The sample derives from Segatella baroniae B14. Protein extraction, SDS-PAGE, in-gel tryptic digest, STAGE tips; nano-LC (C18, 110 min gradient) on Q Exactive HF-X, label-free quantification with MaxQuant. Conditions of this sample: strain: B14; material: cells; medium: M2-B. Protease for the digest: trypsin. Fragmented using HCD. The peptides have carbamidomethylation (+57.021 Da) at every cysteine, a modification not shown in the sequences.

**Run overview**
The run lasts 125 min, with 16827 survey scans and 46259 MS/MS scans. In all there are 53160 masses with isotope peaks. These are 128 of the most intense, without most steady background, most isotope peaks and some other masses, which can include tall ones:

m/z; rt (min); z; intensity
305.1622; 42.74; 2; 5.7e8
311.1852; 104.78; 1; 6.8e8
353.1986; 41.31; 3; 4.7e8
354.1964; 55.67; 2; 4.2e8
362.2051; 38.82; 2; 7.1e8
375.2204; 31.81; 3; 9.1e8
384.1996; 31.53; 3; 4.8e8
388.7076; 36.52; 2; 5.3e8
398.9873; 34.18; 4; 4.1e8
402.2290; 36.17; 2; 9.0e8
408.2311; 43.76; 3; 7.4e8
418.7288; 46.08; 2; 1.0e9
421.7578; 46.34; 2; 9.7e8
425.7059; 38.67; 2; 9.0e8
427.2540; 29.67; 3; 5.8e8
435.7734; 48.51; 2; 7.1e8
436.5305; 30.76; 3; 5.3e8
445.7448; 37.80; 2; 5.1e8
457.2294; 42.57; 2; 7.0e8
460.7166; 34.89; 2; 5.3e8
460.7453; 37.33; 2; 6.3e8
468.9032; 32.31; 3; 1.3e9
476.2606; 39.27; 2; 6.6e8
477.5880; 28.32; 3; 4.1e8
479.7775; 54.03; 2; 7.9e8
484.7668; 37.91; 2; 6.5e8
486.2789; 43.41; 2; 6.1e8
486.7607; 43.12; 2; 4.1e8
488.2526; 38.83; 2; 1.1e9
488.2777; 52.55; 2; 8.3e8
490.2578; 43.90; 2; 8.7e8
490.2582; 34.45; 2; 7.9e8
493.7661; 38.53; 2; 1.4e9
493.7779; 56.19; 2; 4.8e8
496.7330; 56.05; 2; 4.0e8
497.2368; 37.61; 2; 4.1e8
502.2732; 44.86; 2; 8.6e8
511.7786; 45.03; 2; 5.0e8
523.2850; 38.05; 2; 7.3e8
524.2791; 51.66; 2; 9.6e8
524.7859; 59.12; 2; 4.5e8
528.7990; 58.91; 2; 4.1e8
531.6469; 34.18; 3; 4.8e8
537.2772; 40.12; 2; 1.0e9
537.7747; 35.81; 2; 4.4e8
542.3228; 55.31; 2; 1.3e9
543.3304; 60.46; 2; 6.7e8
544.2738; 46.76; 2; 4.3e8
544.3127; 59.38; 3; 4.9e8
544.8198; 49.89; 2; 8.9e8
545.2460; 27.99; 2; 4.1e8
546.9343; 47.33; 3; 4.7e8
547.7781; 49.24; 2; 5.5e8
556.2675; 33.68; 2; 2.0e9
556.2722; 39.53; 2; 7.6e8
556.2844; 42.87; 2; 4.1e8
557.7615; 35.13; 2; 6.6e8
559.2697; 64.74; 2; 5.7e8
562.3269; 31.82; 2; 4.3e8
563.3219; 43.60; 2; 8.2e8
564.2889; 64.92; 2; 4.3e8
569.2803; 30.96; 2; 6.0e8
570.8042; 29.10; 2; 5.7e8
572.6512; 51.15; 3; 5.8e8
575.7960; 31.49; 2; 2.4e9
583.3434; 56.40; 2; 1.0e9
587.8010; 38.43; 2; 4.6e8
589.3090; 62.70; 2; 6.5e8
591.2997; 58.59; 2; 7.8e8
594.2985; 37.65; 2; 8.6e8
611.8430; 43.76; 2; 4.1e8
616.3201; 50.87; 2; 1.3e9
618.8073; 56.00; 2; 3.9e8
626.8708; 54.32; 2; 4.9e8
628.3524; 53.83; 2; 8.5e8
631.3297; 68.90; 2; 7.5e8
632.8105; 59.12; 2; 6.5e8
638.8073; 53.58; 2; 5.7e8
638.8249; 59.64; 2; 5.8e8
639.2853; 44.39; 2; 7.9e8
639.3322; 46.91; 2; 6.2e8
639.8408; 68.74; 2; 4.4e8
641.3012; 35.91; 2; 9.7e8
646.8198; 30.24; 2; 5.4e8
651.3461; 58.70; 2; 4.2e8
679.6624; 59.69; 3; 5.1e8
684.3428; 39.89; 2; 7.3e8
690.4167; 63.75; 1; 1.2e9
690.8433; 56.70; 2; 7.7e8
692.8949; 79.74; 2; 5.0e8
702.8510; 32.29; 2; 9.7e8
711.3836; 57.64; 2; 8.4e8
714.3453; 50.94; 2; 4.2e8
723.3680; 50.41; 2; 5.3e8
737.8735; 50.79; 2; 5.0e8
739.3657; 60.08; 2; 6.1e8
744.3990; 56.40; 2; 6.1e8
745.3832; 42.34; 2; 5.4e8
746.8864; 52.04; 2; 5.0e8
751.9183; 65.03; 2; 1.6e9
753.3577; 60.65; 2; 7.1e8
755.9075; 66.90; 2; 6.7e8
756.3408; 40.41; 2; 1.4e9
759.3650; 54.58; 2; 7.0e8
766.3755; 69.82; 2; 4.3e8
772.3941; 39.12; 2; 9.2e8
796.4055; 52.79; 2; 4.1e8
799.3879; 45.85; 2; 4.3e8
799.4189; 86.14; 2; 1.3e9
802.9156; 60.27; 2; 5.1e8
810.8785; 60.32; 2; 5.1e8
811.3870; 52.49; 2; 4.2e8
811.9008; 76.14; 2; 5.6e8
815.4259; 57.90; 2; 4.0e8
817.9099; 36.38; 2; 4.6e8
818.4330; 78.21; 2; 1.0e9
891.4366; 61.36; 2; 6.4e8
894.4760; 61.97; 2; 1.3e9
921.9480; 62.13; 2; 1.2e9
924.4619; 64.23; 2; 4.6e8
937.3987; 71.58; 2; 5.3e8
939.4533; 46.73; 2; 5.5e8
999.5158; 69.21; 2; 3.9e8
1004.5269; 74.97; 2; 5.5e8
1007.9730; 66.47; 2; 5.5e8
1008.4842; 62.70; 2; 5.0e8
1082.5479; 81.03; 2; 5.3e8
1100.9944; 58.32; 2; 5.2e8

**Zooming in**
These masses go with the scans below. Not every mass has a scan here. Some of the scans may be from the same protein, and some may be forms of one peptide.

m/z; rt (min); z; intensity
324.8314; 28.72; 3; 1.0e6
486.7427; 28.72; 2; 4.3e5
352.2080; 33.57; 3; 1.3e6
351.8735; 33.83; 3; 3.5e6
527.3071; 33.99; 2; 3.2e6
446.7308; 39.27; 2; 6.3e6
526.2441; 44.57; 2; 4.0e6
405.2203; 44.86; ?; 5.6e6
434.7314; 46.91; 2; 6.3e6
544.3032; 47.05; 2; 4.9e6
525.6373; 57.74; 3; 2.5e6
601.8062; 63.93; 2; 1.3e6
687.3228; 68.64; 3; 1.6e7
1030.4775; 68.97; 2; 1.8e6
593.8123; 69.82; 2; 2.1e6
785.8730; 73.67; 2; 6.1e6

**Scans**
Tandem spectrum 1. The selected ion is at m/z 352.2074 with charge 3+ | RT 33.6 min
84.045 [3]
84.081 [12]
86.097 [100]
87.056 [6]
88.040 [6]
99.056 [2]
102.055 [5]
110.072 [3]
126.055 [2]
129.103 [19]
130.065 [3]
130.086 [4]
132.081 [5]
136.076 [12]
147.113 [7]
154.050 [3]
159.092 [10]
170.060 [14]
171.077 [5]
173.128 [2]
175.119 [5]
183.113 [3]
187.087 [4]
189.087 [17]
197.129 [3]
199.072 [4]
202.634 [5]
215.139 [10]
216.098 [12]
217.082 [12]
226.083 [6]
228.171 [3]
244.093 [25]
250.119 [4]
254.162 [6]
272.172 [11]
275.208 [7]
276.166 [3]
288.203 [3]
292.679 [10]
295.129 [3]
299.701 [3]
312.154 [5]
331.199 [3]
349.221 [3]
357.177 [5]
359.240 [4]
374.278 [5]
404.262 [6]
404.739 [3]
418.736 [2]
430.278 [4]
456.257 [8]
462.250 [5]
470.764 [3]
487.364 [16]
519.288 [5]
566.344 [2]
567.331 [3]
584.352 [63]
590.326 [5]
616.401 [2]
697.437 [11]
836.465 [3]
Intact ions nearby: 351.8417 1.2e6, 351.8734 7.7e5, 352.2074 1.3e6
What each peak is:
imm(L/I)	86.097
y5	584.352
NE internal	244.093
y1-H2O	129.103
NE-CO internal	216.098
imm(K-NH3)	84.081
y6	697.437
y5++	292.679
y1	147.113
NE-H2O internal	226.083
PR internal	254.162
imm(N)	87.056
imm(E)	102.055
b3	357.177
y8-NH3++	462.250
y1-NH3	130.086
y8++	470.764
y3	331.199
y7-H2O++	404.739
imm(E-H2O)	84.045
y6++	349.221
y7+++	276.166
y5-H2O	566.344
Proposed peptides:
- INEIPRPSK with an M+1 precursor (confidence 98%)
From: Cytosol non-specific dipeptidase (PBR_1048, D8DSW7, Segatella baroniae)

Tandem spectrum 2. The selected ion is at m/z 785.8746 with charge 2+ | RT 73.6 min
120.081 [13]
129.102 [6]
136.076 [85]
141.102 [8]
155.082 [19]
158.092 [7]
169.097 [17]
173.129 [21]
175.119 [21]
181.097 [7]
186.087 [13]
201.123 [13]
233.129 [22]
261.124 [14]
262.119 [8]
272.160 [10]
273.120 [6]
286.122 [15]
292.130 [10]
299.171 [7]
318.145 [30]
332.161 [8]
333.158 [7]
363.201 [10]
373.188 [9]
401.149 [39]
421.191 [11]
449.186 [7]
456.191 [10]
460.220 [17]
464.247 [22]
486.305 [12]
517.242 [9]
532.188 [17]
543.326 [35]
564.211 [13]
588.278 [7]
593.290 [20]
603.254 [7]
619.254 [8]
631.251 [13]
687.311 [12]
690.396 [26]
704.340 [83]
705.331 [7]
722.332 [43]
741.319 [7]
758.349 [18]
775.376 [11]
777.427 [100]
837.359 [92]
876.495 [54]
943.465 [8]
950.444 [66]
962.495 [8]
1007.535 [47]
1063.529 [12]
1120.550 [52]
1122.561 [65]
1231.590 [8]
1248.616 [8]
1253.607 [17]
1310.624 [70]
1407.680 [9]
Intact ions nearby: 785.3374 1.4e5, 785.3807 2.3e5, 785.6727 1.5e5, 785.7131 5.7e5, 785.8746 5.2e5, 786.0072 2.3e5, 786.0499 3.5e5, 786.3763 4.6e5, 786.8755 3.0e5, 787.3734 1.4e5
What each peak is:
y7	777.427
imm(Y)	136.076
y13++	704.340
y12	1310.624
y10	1122.561
y8	876.495
y9	1007.535
PGMD internal	401.149
y5	543.326
b3	318.145
y6	690.396
a2	233.129
y1	175.119
PG internal	155.082
y11	1253.607
PGMDM internal	532.188
PGM internal	286.122
b2	261.124
b5	564.211
imm(F)	120.081
y4	486.305
a4	421.191
SFG internal	292.130
y13	1407.680
b4	449.186
y1-NH3	158.092
Proposed peptides:
- YPGMDMVSFGPTLR (confidence 99%)
From: Cytosol non-specific dipeptidase (PBR_1048, D8DSW7, Segatella baroniae)
Probably mixed in: ANSGINFAPAYQGLIDEETSTR, 3+, precursor 785.38. Ions: b2 186.087, b3 273.120, y3 363.201, y4 464.247, y5 593.290, y6 722.332, b8 775.376, y7 837.359, b10 943.465, y8 950.444, y9 1063.529, y10 1120.550, y11 1248.616

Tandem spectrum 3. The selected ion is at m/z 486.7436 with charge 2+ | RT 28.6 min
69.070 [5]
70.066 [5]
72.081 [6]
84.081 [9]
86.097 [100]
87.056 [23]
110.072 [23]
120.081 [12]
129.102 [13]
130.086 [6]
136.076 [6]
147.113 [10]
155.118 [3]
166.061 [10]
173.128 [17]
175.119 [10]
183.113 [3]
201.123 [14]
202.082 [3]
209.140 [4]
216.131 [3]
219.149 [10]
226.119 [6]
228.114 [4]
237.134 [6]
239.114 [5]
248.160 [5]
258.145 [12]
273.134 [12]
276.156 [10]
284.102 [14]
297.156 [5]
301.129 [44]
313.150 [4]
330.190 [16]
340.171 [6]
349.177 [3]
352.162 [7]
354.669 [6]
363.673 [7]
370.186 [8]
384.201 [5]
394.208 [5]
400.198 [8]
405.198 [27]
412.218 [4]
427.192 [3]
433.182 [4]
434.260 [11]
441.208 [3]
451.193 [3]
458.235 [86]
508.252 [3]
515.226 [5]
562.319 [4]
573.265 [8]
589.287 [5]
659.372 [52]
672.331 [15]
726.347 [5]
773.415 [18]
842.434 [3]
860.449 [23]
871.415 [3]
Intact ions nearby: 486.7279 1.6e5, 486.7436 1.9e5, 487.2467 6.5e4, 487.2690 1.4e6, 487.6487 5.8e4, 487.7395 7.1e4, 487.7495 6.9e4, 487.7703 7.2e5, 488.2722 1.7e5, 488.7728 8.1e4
What each peak is:
imm(H)	110.072
y1-H2O	129.102
y2-H2O	258.145
imm(F)	120.081
y1	147.113
a2	219.149
y2	276.156
imm(K-NH3)	84.081
y6++	363.673
y6-H2O++	354.669
imm(V)	72.081
y1-NH3	130.086
b3	384.201
imm(P)	70.066
y6	726.347
y5	589.287
Proposed peptides:
- FVHTPDEK (confidence 98%)
From: Cytosol non-specific dipeptidase (PBR_1048, D8DSW7, Segatella baroniae)
Probably mixed in: ISNPQSVTK, 2+, precursor 487.27. Ions: b2 201.123, y2 248.160, b4 412.218, y4 434.260, y5 562.319, y6 659.372, y7 773.415, y8 860.449

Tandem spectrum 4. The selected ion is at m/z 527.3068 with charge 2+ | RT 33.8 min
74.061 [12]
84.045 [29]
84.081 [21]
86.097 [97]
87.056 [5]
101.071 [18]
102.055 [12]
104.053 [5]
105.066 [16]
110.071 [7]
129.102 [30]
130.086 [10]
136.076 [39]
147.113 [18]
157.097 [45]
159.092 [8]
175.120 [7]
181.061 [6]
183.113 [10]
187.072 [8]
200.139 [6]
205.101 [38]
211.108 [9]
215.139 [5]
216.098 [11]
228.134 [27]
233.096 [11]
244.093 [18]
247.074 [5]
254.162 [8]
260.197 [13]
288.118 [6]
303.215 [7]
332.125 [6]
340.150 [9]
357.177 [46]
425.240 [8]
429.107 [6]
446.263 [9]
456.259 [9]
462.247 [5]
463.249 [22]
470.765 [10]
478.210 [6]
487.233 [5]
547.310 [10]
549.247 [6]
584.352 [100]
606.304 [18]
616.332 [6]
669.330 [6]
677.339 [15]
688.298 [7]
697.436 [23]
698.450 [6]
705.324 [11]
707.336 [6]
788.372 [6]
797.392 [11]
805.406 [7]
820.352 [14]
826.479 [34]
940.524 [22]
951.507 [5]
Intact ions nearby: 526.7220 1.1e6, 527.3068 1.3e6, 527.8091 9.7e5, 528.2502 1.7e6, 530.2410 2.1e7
What each peak is:
y5	584.352
imm(L/I)	86.097
b3	357.177
y7	826.479
y1-H2O	129.102
imm(E-H2O)	84.045
b2	228.134
y6	697.436
y8	940.524
imm(K-NH3)	84.081
y1	147.113
NE internal	244.093
imm(E)	102.055
NE-CO internal	216.098
y8++	470.765
y1-NH3	130.086
b2-NH3	211.108
b3-NH3	340.150
PR internal	254.162
a2	200.139
y8-NH3++	462.247
imm(N)	87.056
Proposed peptides:
- INEIPRPSK (confidence 99%)
From: Cytosol non-specific dipeptidase (PBR_1048, D8DSW7, Segatella baroniae)

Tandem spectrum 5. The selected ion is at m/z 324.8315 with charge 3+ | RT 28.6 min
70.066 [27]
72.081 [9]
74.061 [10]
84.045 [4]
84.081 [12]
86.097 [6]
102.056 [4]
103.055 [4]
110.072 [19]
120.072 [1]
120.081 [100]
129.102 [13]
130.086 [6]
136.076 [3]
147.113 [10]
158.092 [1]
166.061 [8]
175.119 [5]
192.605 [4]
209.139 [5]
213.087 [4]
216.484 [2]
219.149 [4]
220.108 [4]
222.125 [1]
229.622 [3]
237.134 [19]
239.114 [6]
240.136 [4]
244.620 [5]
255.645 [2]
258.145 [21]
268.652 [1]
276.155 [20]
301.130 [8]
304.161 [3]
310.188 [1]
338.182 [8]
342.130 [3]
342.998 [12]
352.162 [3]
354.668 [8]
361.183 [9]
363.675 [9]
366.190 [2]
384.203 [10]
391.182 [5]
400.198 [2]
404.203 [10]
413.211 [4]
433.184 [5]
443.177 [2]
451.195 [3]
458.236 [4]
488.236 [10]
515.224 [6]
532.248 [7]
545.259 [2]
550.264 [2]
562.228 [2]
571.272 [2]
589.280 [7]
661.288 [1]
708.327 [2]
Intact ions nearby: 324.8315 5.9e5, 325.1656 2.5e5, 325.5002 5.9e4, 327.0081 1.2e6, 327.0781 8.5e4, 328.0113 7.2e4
The same neutral mass as scan 3, in a different charge state and at about the same time. Shared peaks include that scan's b3, y1, y2, y5 and y6++.
What each peak is:
imm(F)	120.081
imm(P)	70.066
y2-H2O	258.145
y2	276.155
imm(H)	110.072
VH internal	237.134
y1-H2O	129.102
imm(K-NH3)	84.081
y4	488.236
y1++	74.061
b3	384.203
y1	147.113
y7-H2O++	404.203
imm(V)	72.081
y6++	363.675
y6-H2O++	354.668
VHT internal	338.182
y5	589.280
y1-NH3	130.086
HT internal	239.114
y4++	244.620
y3	391.182
VH-CO internal	209.139
PD internal	213.087
imm(E)	102.056
imm(E-H2O)	84.045
b3++	192.605
y7++	413.211
a2	219.149
PDE internal	342.130
HTPD internal	451.195
y5-H2O	571.272
b3-H2O	366.190
y6-H2O	708.327
TPDE internal	443.177
Proposed peptides:
- FVHTPDEK (confidence 99%)
From: Cytosol non-specific dipeptidase (PBR_1048, D8DSW7, Segatella baroniae)
Probably mixed in: YHVDPGER, 3+, precursor 324.82. Ions: y1 175.119, b2 301.130, y2 304.161, y3 361.183, b3 400.198, y4 458.236, b4 515.224

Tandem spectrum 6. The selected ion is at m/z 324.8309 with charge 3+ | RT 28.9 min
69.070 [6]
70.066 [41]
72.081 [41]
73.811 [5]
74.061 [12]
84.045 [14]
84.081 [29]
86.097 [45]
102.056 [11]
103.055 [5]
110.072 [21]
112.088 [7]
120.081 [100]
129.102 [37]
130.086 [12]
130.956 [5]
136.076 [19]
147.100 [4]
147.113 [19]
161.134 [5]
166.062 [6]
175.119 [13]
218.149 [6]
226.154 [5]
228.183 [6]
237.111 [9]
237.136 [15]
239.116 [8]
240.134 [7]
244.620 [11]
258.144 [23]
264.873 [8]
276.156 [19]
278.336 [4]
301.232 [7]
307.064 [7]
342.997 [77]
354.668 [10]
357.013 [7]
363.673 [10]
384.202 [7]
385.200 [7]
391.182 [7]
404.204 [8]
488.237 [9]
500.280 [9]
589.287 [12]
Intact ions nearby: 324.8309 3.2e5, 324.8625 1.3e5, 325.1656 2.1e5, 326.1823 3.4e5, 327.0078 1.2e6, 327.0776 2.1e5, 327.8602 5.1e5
Same neutral mass as scan 3, in a different charge state and at about the same time. Recurring here: scan 3's b3, y1, y2, y5 and y6++.
What each peak is:
imm(F)	120.081
imm(P)	70.066
imm(V)	72.081
y1-H2O	129.102
imm(K-NH3)	84.081
y2-H2O	258.144
imm(H)	110.072
y2	276.156
y1	147.113
VH internal	237.136
imm(E-H2O)	84.045
y5	589.287
y1++	74.061
y1-NH3	130.086
imm(E)	102.056
y4++	244.620
y6-H2O++	354.668
y6++	363.673
y4	488.237
y7-H2O++	404.204
HT internal	239.116
b3	384.202
y3	391.182
Proposed peptides:
- FVHTPDEK (confidence 99%)
From: Cytosol non-specific dipeptidase (PBR_1048, D8DSW7, Segatella baroniae)

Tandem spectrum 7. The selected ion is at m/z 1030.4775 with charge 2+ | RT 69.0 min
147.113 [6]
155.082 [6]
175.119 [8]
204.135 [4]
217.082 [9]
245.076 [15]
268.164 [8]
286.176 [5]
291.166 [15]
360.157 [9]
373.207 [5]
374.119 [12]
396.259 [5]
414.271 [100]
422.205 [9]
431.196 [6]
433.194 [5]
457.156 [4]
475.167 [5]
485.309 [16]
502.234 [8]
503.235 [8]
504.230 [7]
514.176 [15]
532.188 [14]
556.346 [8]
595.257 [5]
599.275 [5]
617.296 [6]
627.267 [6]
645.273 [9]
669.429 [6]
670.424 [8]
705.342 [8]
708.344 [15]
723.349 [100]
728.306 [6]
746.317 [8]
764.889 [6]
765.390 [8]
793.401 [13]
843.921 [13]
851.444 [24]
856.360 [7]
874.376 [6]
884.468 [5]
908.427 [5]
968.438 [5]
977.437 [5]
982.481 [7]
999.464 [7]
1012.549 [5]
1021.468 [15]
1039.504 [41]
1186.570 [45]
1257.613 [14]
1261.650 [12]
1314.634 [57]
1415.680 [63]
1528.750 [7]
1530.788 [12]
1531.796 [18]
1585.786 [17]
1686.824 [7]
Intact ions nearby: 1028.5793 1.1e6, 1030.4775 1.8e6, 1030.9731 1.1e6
What each peak is:
y7	723.349
y14	1415.680
y13	1314.634
y11	1186.570
y10	1039.504
y8	851.444
y16	1585.786
b2	245.076
precursor-H2O++	1021.468
y14++	708.344
b5-H2O	514.176
y3	291.166
y12	1257.613
b5	532.188
y17++	843.921
y16++	793.401
b3	374.119
b6	645.273
y4	422.205
a2	217.082
b7	746.317
y15++ isotope	765.390
y7-H2O	705.342
y17	1686.824
y9	982.481
y15	1528.750
b9-H2O	856.360
PG internal	155.082
b9	874.376
y1	147.113
b7-H2O	728.306
y15++	764.889
b6-H2O	627.267
TGLT internal	373.207
b4	475.167
b4-H2O	457.156
y2	204.135
Proposed peptides:
- DEETGLTGAFGMKPGFMSGK (confidence 99%)
From: Cytosol non-specific dipeptidase (PBR_1048, D8DSW7, Segatella baroniae)

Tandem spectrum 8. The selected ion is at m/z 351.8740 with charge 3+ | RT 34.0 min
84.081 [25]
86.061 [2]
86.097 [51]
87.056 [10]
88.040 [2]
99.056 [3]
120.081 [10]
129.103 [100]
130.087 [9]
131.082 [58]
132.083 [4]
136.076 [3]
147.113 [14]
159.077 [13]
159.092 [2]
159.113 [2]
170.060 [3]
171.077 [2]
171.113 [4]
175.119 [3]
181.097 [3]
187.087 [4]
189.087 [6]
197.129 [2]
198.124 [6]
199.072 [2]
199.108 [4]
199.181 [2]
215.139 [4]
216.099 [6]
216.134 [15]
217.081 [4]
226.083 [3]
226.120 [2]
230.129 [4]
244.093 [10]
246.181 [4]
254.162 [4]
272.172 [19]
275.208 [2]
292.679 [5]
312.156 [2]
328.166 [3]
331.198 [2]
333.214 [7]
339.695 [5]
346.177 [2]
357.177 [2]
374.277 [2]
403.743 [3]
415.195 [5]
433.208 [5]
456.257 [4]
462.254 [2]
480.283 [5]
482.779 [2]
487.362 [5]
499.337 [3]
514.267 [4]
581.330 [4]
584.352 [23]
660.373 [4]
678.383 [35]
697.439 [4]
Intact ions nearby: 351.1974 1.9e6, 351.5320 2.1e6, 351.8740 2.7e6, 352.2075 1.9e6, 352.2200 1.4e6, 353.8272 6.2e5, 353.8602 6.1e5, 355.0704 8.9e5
Same neutral mass as scan 4, in a different charge state and at about the same time. Recurring here: scan 4's b3, y1, y5 and y6.
What each peak is:
y1-H2O	129.103
imm(L/I)	86.097
imm(K-NH3)	84.081
y5	584.352
y2-H2O	216.134
y1	147.113
imm(N)	87.056
y1-NH3	130.087
y5++	292.679
y6	697.439
b3	357.177
y8-NH3++	462.254
y3	331.198
Proposed peptides:
- INEIPRPSK (confidence 90%)
From: Cytosol non-specific dipeptidase (PBR_1048, D8DSW7, Segatella baroniae)
Probably mixed in: SASKPTFSVK, 3+, precursor 351.20. Ions: b2 159.077, y2 246.181, y3 333.214, y4 480.283, y5 581.330, y6 678.383

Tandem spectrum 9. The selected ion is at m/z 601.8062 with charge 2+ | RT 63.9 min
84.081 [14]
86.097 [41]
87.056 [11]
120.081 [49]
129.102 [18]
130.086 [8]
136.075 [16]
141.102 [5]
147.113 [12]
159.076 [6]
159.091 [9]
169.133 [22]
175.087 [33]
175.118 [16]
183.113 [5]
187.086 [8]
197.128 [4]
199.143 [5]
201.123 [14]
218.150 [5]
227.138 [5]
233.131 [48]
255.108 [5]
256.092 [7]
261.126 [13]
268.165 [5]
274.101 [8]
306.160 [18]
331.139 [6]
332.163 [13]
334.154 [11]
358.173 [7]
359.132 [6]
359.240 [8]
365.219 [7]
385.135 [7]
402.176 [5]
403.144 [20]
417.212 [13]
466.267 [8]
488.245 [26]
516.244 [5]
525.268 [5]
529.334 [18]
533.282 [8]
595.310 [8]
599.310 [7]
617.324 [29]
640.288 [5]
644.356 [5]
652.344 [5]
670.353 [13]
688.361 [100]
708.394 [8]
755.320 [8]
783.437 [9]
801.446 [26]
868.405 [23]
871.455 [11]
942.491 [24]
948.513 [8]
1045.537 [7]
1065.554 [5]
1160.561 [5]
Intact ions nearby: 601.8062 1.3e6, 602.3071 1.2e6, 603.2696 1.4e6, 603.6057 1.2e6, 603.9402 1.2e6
What each peak is:
imm(F)	120.081
a2	233.131
imm(L/I)	86.097
y8	942.491
y1-H2O	129.102
imm(Y)	136.075
y2-NH3	201.123
imm(K-NH3)	84.081
b2	261.126
b3	332.163
y1	147.113
y7	871.455
y5	595.310
y6	708.394
y4	466.267
y1-NH3	130.086
y3	365.219
y2	218.150
b3-CH4SO	268.165
b2-CH4SO	197.128
Proposed peptides:
- M[Oxidation]IAYLETFAK (confidence 90%)
From: Cytosol non-specific dipeptidase (PBR_1048, D8DSW7, Segatella baroniae)

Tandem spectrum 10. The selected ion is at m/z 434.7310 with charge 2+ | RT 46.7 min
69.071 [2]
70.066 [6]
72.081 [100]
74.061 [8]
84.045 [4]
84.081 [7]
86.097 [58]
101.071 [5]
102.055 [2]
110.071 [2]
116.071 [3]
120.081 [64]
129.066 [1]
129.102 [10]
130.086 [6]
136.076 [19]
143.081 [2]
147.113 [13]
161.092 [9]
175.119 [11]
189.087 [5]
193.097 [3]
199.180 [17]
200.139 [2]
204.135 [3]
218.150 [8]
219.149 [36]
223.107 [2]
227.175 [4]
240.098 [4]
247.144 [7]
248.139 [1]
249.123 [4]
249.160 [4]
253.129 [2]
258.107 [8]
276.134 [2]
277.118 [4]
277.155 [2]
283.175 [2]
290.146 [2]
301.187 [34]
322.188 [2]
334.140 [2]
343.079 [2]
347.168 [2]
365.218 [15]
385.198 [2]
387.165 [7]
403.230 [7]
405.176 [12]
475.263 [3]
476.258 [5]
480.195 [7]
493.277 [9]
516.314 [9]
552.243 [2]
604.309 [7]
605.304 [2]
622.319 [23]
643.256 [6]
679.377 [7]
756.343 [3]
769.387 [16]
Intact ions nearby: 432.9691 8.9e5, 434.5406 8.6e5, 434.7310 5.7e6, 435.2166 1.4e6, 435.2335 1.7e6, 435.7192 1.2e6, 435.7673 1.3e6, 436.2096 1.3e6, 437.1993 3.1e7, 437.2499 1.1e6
What each peak is:
imm(V)	72.081
imm(F)	120.081
a2	219.149
y5	622.319
y6	769.387
y3	365.218
y1	147.113
FEQ internal	405.176
y1-H2O	129.102
y4	493.277
y2	218.150
EQ internal	258.107
FEQ-H2O internal	387.165
y5-H2O	604.309
imm(K-NH3)	84.081
b2	247.144
y1-NH3	130.086
imm(Q)	101.071
EQ-H2O internal	240.098
imm(E-H2O)	84.045
FE internal	277.118
FE-CO internal	249.123
y4-H2O	475.263
FEQF internal	552.243
QFA internal	347.168
y2-H2O	200.139
QF internal	276.134
y6++	385.198
imm(E)	102.055
QF-CO internal	248.139
Proposed peptides:
- VFEQFAK (confidence 99%)
From: Cytosol non-specific dipeptidase (PBR_1048, D8DSW7, Segatella baroniae)

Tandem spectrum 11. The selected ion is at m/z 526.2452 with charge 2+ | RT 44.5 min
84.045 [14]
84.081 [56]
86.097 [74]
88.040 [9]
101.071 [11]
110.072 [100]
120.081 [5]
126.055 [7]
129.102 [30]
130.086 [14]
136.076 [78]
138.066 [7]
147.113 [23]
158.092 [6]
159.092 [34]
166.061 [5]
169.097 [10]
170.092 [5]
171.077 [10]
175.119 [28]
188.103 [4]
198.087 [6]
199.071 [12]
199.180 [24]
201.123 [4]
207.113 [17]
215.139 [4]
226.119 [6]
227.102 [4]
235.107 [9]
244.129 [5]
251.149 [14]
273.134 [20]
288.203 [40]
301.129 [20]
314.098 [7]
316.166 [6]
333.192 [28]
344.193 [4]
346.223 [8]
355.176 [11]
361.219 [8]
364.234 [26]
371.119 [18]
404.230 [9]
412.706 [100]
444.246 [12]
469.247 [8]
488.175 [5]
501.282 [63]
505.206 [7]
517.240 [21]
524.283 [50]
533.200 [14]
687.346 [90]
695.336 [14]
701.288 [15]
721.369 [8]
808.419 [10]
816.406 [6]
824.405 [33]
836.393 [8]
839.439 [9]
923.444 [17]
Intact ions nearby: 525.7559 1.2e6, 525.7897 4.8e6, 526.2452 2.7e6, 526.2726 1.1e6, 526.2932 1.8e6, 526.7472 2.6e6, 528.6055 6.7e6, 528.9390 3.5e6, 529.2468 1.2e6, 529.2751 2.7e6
What each peak is:
imm(Y)	136.076
y4	501.282
imm(K-NH3)	84.081
imm(W)	159.092
y1-H2O	129.102
y2	333.192
y1	147.113
precursor-H2O++	517.240
b4-NH3	371.119
b7-H2O	701.288
b5-H2O	533.200
imm(Q-NH3)	84.045
y1-NH3	130.086
b2-NH3	199.071
PAW internal	355.176
a1	101.071
y3	404.230
imm(D)	88.040
y6	721.369
y7	836.393
b3-NH3	314.098
y2-NH3	316.166
b2-H2O	198.087
a2	188.103
Proposed peptides:
- QSDGYPAWK (confidence 99%)
From: Cytosol non-specific dipeptidase (PBR_1048, D8DSW7, Segatella baroniae)
Probably mixed in: LLHYYSVR, 2+, precursor 525.79. Ions: y1 175.119, y3 361.219, b3 364.234, y4 524.283, y5 687.346, y6 824.405

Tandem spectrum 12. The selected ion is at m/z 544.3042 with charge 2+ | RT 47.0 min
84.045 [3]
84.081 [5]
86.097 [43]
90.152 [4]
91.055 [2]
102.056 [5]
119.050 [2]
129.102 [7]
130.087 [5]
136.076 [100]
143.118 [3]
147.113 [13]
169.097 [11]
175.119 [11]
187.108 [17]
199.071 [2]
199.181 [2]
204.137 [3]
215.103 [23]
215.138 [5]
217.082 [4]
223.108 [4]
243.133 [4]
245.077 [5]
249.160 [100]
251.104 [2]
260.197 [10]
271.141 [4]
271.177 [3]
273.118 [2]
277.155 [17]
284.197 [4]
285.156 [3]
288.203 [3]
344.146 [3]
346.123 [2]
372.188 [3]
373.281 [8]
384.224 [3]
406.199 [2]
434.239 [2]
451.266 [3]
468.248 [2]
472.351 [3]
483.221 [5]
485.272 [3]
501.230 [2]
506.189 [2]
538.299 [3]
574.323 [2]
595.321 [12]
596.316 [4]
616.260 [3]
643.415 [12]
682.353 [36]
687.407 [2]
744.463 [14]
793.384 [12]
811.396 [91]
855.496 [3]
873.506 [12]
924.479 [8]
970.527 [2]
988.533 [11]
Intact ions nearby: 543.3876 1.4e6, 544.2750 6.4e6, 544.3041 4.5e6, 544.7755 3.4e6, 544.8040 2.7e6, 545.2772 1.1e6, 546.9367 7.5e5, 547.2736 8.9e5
What each peak is:
imm(L/I)	86.097
b2	215.103
a2	187.108
y7	744.463
y1	147.113
y6	643.415
y8	873.506
y9	988.533
y2	260.197
y3	373.281
y1-H2O	129.102
y1-NH3	130.087
imm(E)	102.056
DE internal	245.077
imm(K-NH3)	84.081
DE-CO internal	217.082
GNV internal	271.141
y8-H2O	855.496
GNVL internal	384.224
b6	616.260
TGNV internal	372.188
imm(E-H2O)	84.045
b3	344.146
y4	472.351
y9-H2O	970.527
TGN internal	273.118
DET internal	346.123
Proposed peptides:
- VDETGNVLIK (confidence 99%)
From: Cytosol non-specific dipeptidase (PBR_1048, D8DSW7, Segatella baroniae)
Probably mixed in: YIESGSYLR, 2+, precursor 544.27. Ions: y1 175.119, b2 277.155, y2 288.203, b3 406.199, y3 451.266, y4 538.299, y5 595.321, y6 682.353, y7 811.396, y8 924.479

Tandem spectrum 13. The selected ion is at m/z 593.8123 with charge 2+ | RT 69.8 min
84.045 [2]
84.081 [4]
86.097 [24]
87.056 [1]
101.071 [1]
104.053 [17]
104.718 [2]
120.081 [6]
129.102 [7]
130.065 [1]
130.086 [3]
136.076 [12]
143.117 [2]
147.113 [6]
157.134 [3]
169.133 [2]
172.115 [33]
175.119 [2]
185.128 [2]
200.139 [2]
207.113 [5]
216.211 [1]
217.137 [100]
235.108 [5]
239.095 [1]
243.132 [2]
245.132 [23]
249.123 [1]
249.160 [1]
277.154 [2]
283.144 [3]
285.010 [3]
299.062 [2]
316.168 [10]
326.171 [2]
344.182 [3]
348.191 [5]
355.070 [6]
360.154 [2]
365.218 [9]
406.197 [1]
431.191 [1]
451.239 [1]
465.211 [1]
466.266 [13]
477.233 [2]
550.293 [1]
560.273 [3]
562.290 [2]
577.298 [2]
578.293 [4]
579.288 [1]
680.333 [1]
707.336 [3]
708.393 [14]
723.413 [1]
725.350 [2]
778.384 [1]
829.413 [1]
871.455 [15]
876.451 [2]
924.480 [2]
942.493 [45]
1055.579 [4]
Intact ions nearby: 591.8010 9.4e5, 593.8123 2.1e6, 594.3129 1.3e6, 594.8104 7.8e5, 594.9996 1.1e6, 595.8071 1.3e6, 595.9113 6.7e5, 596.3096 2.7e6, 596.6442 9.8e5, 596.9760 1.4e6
Relative to scan 9, the neutral mass is about 15.99 Da lighter. Recurring here: scan 9's y1, y3, y4, y6, y7 and y8. Moved by the same mass: scan 9's b2 to 245.132, b3 to 316.168.
What each peak is:
a2	217.137
y8	942.493
imm(L/I)	86.097
b2	245.132
imm(M)	104.053
y7	871.455
y6	708.393
y4	466.266
imm(Y)	136.076
b3	316.168
y3	365.218
y1-H2O	129.102
y1	147.113
imm(F)	120.081
y3-NH3	348.191
AY internal	235.108
AY-CO internal	207.113
imm(K-NH3)	84.081
y9	1055.579
IA-CO internal	157.134
y1-NH3	130.086
LET internal	344.182
IA internal	185.128
y5-H2O	577.298
LET-H2O internal	326.171
AYLE internal	477.233
LE internal	243.132
imm(E-H2O)	84.045
y8-H2O	924.480
y2-H2O	200.139
YL internal	277.154
YL-CO internal	249.160
YLE internal	406.197
TF internal	249.123
Proposed peptides:
- MIAYLETFAK (confidence 99%)
From: Cytosol non-specific dipeptidase (PBR_1048, D8DSW7, Segatella baroniae)

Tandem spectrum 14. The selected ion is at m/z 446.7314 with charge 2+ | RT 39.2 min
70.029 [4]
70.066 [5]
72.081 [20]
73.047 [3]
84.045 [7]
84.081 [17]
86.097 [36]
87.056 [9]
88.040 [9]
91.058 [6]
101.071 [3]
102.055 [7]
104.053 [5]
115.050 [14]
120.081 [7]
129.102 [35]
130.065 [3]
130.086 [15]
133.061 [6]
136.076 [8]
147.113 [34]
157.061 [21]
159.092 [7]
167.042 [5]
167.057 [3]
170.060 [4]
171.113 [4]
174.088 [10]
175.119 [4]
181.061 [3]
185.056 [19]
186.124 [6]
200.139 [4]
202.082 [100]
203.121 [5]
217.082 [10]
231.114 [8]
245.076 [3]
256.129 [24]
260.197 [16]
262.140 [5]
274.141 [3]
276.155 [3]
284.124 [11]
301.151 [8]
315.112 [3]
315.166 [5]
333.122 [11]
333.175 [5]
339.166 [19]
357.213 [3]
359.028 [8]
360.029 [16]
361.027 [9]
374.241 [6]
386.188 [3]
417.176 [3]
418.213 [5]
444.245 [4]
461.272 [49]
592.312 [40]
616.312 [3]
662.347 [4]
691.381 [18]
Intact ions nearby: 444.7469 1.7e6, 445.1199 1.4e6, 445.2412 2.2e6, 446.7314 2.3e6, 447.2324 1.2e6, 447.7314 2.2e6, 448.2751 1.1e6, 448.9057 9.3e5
What each peak is:
b2	202.082
y4	461.272
y5	592.312
imm(L/I)	86.097
y1-H2O	129.102
y1	147.113
imm(V)	72.081
b2-NH3	185.056
y6	691.381
imm(K-NH3)	84.081
y2	260.197
y1-NH3	130.086
b3-NH3	284.124
MSN internal	333.122
a2	174.088
imm(N)	87.056
VM internal	231.114
b3	301.151
y3	374.241
imm(M)	104.053
SNL internal	315.166
VM-CO internal	203.121
y4-NH3	444.245
y3-NH3	357.213
MSN-H2O internal	315.112
Proposed peptides:
- SNVMSNLK (confidence 99%)
From: Cytosol non-specific dipeptidase (PBR_1048, D8DSW7, Segatella baroniae)

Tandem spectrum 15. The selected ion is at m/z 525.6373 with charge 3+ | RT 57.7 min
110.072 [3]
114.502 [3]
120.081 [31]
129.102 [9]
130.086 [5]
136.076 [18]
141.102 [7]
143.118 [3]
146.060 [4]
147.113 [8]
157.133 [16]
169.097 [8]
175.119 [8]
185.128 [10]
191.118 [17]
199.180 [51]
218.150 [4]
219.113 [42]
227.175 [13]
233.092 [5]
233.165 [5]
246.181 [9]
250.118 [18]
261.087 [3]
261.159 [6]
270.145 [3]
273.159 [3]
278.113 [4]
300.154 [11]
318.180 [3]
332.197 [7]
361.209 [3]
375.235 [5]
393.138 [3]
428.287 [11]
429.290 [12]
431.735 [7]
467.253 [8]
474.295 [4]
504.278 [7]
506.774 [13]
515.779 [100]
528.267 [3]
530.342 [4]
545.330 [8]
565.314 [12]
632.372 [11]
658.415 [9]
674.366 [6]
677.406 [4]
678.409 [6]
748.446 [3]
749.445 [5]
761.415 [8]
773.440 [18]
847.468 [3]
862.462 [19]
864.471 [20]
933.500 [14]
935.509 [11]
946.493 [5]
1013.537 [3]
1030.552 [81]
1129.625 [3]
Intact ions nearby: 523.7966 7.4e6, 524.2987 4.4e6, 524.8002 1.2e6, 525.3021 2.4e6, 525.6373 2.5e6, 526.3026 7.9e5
What each peak is:
y9++	515.779
y9	1030.552
a2	199.180
FA internal	219.113
imm(F)	120.081
y7	862.462
FA-CO internal	191.118
y8	933.500
b2	227.175
y9-H2O++	506.774
y10++	565.314
y5	632.372
PA internal	169.097
y1	175.119
y6	761.415
y8++	467.253
y7++	431.735
PA-CO internal	141.102
IFA internal	332.197
y4	504.278
IF internal	261.159
y12++	674.366
y3	375.235
IF-CO internal	233.165
PAT internal	270.145
y10	1129.625
FAV internal	318.180
Proposed peptides:
- IIFAVPATEKETVR with an M+1 precursor (confidence 99%)
From: Cytosol non-specific dipeptidase (PBR_1048, D8DSW7, Segatella baroniae)

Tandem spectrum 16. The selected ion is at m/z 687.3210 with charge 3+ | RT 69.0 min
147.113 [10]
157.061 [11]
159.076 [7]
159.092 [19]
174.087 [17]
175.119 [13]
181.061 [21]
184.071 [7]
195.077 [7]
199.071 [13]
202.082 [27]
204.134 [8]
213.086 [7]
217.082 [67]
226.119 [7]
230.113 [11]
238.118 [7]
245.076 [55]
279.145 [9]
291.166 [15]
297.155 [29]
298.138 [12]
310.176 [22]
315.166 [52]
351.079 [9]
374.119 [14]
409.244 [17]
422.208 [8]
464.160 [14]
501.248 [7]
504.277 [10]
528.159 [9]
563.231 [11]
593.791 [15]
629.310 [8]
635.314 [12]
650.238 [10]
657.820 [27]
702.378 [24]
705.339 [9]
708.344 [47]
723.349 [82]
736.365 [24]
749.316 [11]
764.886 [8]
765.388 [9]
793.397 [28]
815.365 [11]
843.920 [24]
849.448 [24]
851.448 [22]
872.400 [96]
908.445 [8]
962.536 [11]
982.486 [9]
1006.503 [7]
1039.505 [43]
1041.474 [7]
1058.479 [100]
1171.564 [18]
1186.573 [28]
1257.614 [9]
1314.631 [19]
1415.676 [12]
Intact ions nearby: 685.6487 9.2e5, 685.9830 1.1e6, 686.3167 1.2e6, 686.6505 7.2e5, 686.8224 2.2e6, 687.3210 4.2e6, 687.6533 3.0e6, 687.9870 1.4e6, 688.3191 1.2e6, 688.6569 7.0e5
Same neutral mass as scan 7, at another charge and at about the same time. The peaks in common include that scan's y11, y12, y13, y14, y14++, y15++, y16++ and y17++.
What each peak is:
y7	723.349
a2	217.082
b2	245.076
y14++	708.344
y10	1039.505
y11	1186.573
y16++	793.397
y13++	657.820
y17++	843.920
y8	851.448
y13	1314.631
y11++	593.791
y3	291.166
b3	374.119
y14	1415.676
TGA internal	230.113
y1	147.113
y9	982.486
y15++ isotope	765.388
y7-H2O	705.339
y12	1257.614
y15++	764.886
y2	204.134
y12++	629.310
y4	422.208
y18++	908.445
TG internal	159.076
Proposed peptides:
- DEETGLTGAFGMKPGFMSGK (confidence 99%)
From: Cytosol non-specific dipeptidase (PBR_1048, D8DSW7, Segatella baroniae)

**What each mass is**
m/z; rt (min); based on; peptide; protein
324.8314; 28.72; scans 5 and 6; FVHTPDEK; Cytosol non-specific dipeptidase (D8DSW7)
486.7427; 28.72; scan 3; FVHTPDEK; Cytosol non-specific dipeptidase (D8DSW7)
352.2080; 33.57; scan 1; INEIPRPSK with an M+1 precursor; Cytosol non-specific dipeptidase (D8DSW7)
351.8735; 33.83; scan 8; INEIPRPSK; Cytosol non-specific dipeptidase (D8DSW7)
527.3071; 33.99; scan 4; INEIPRPSK; Cytosol non-specific dipeptidase (D8DSW7)
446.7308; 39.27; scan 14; SNVMSNLK; Cytosol non-specific dipeptidase (D8DSW7)
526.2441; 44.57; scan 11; QSDGYPAWK; Cytosol non-specific dipeptidase (D8DSW7)
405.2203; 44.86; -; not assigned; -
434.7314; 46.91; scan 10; VFEQFAK; Cytosol non-specific dipeptidase (D8DSW7)
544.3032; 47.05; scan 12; VDETGNVLIK; Cytosol non-specific dipeptidase (D8DSW7)
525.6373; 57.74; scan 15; IIFAVPATEKETVR with an M+1 precursor; Cytosol non-specific dipeptidase (D8DSW7)
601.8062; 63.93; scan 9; M[Oxidation]IAYLETFAK; Cytosol non-specific dipeptidase (D8DSW7)
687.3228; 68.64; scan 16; DEETGLTGAFGMKPGFMSGK; Cytosol non-specific dipeptidase (D8DSW7)
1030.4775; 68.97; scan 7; DEETGLTGAFGMKPGFMSGK; Cytosol non-specific dipeptidase (D8DSW7)
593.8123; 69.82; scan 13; MIAYLETFAK; Cytosol non-specific dipeptidase (D8DSW7)
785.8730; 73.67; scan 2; YPGMDMVSFGPTLR; Cytosol non-specific dipeptidase (D8DSW7)

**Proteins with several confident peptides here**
- Scans 1, 2, 3, 4, 5, 6, 7, 8, 9, 10, 11, 12, 13, 14, 15 and 16: 10 peptides of Cytosol non-specific dipeptidase (PBR_1048, D8DSW7, Segatella baroniae). These scans cover residues 11-26, 31-40, 48-57, 144-163, 264-277, 367-374, 393-401 and 442-463 of its 485 residues.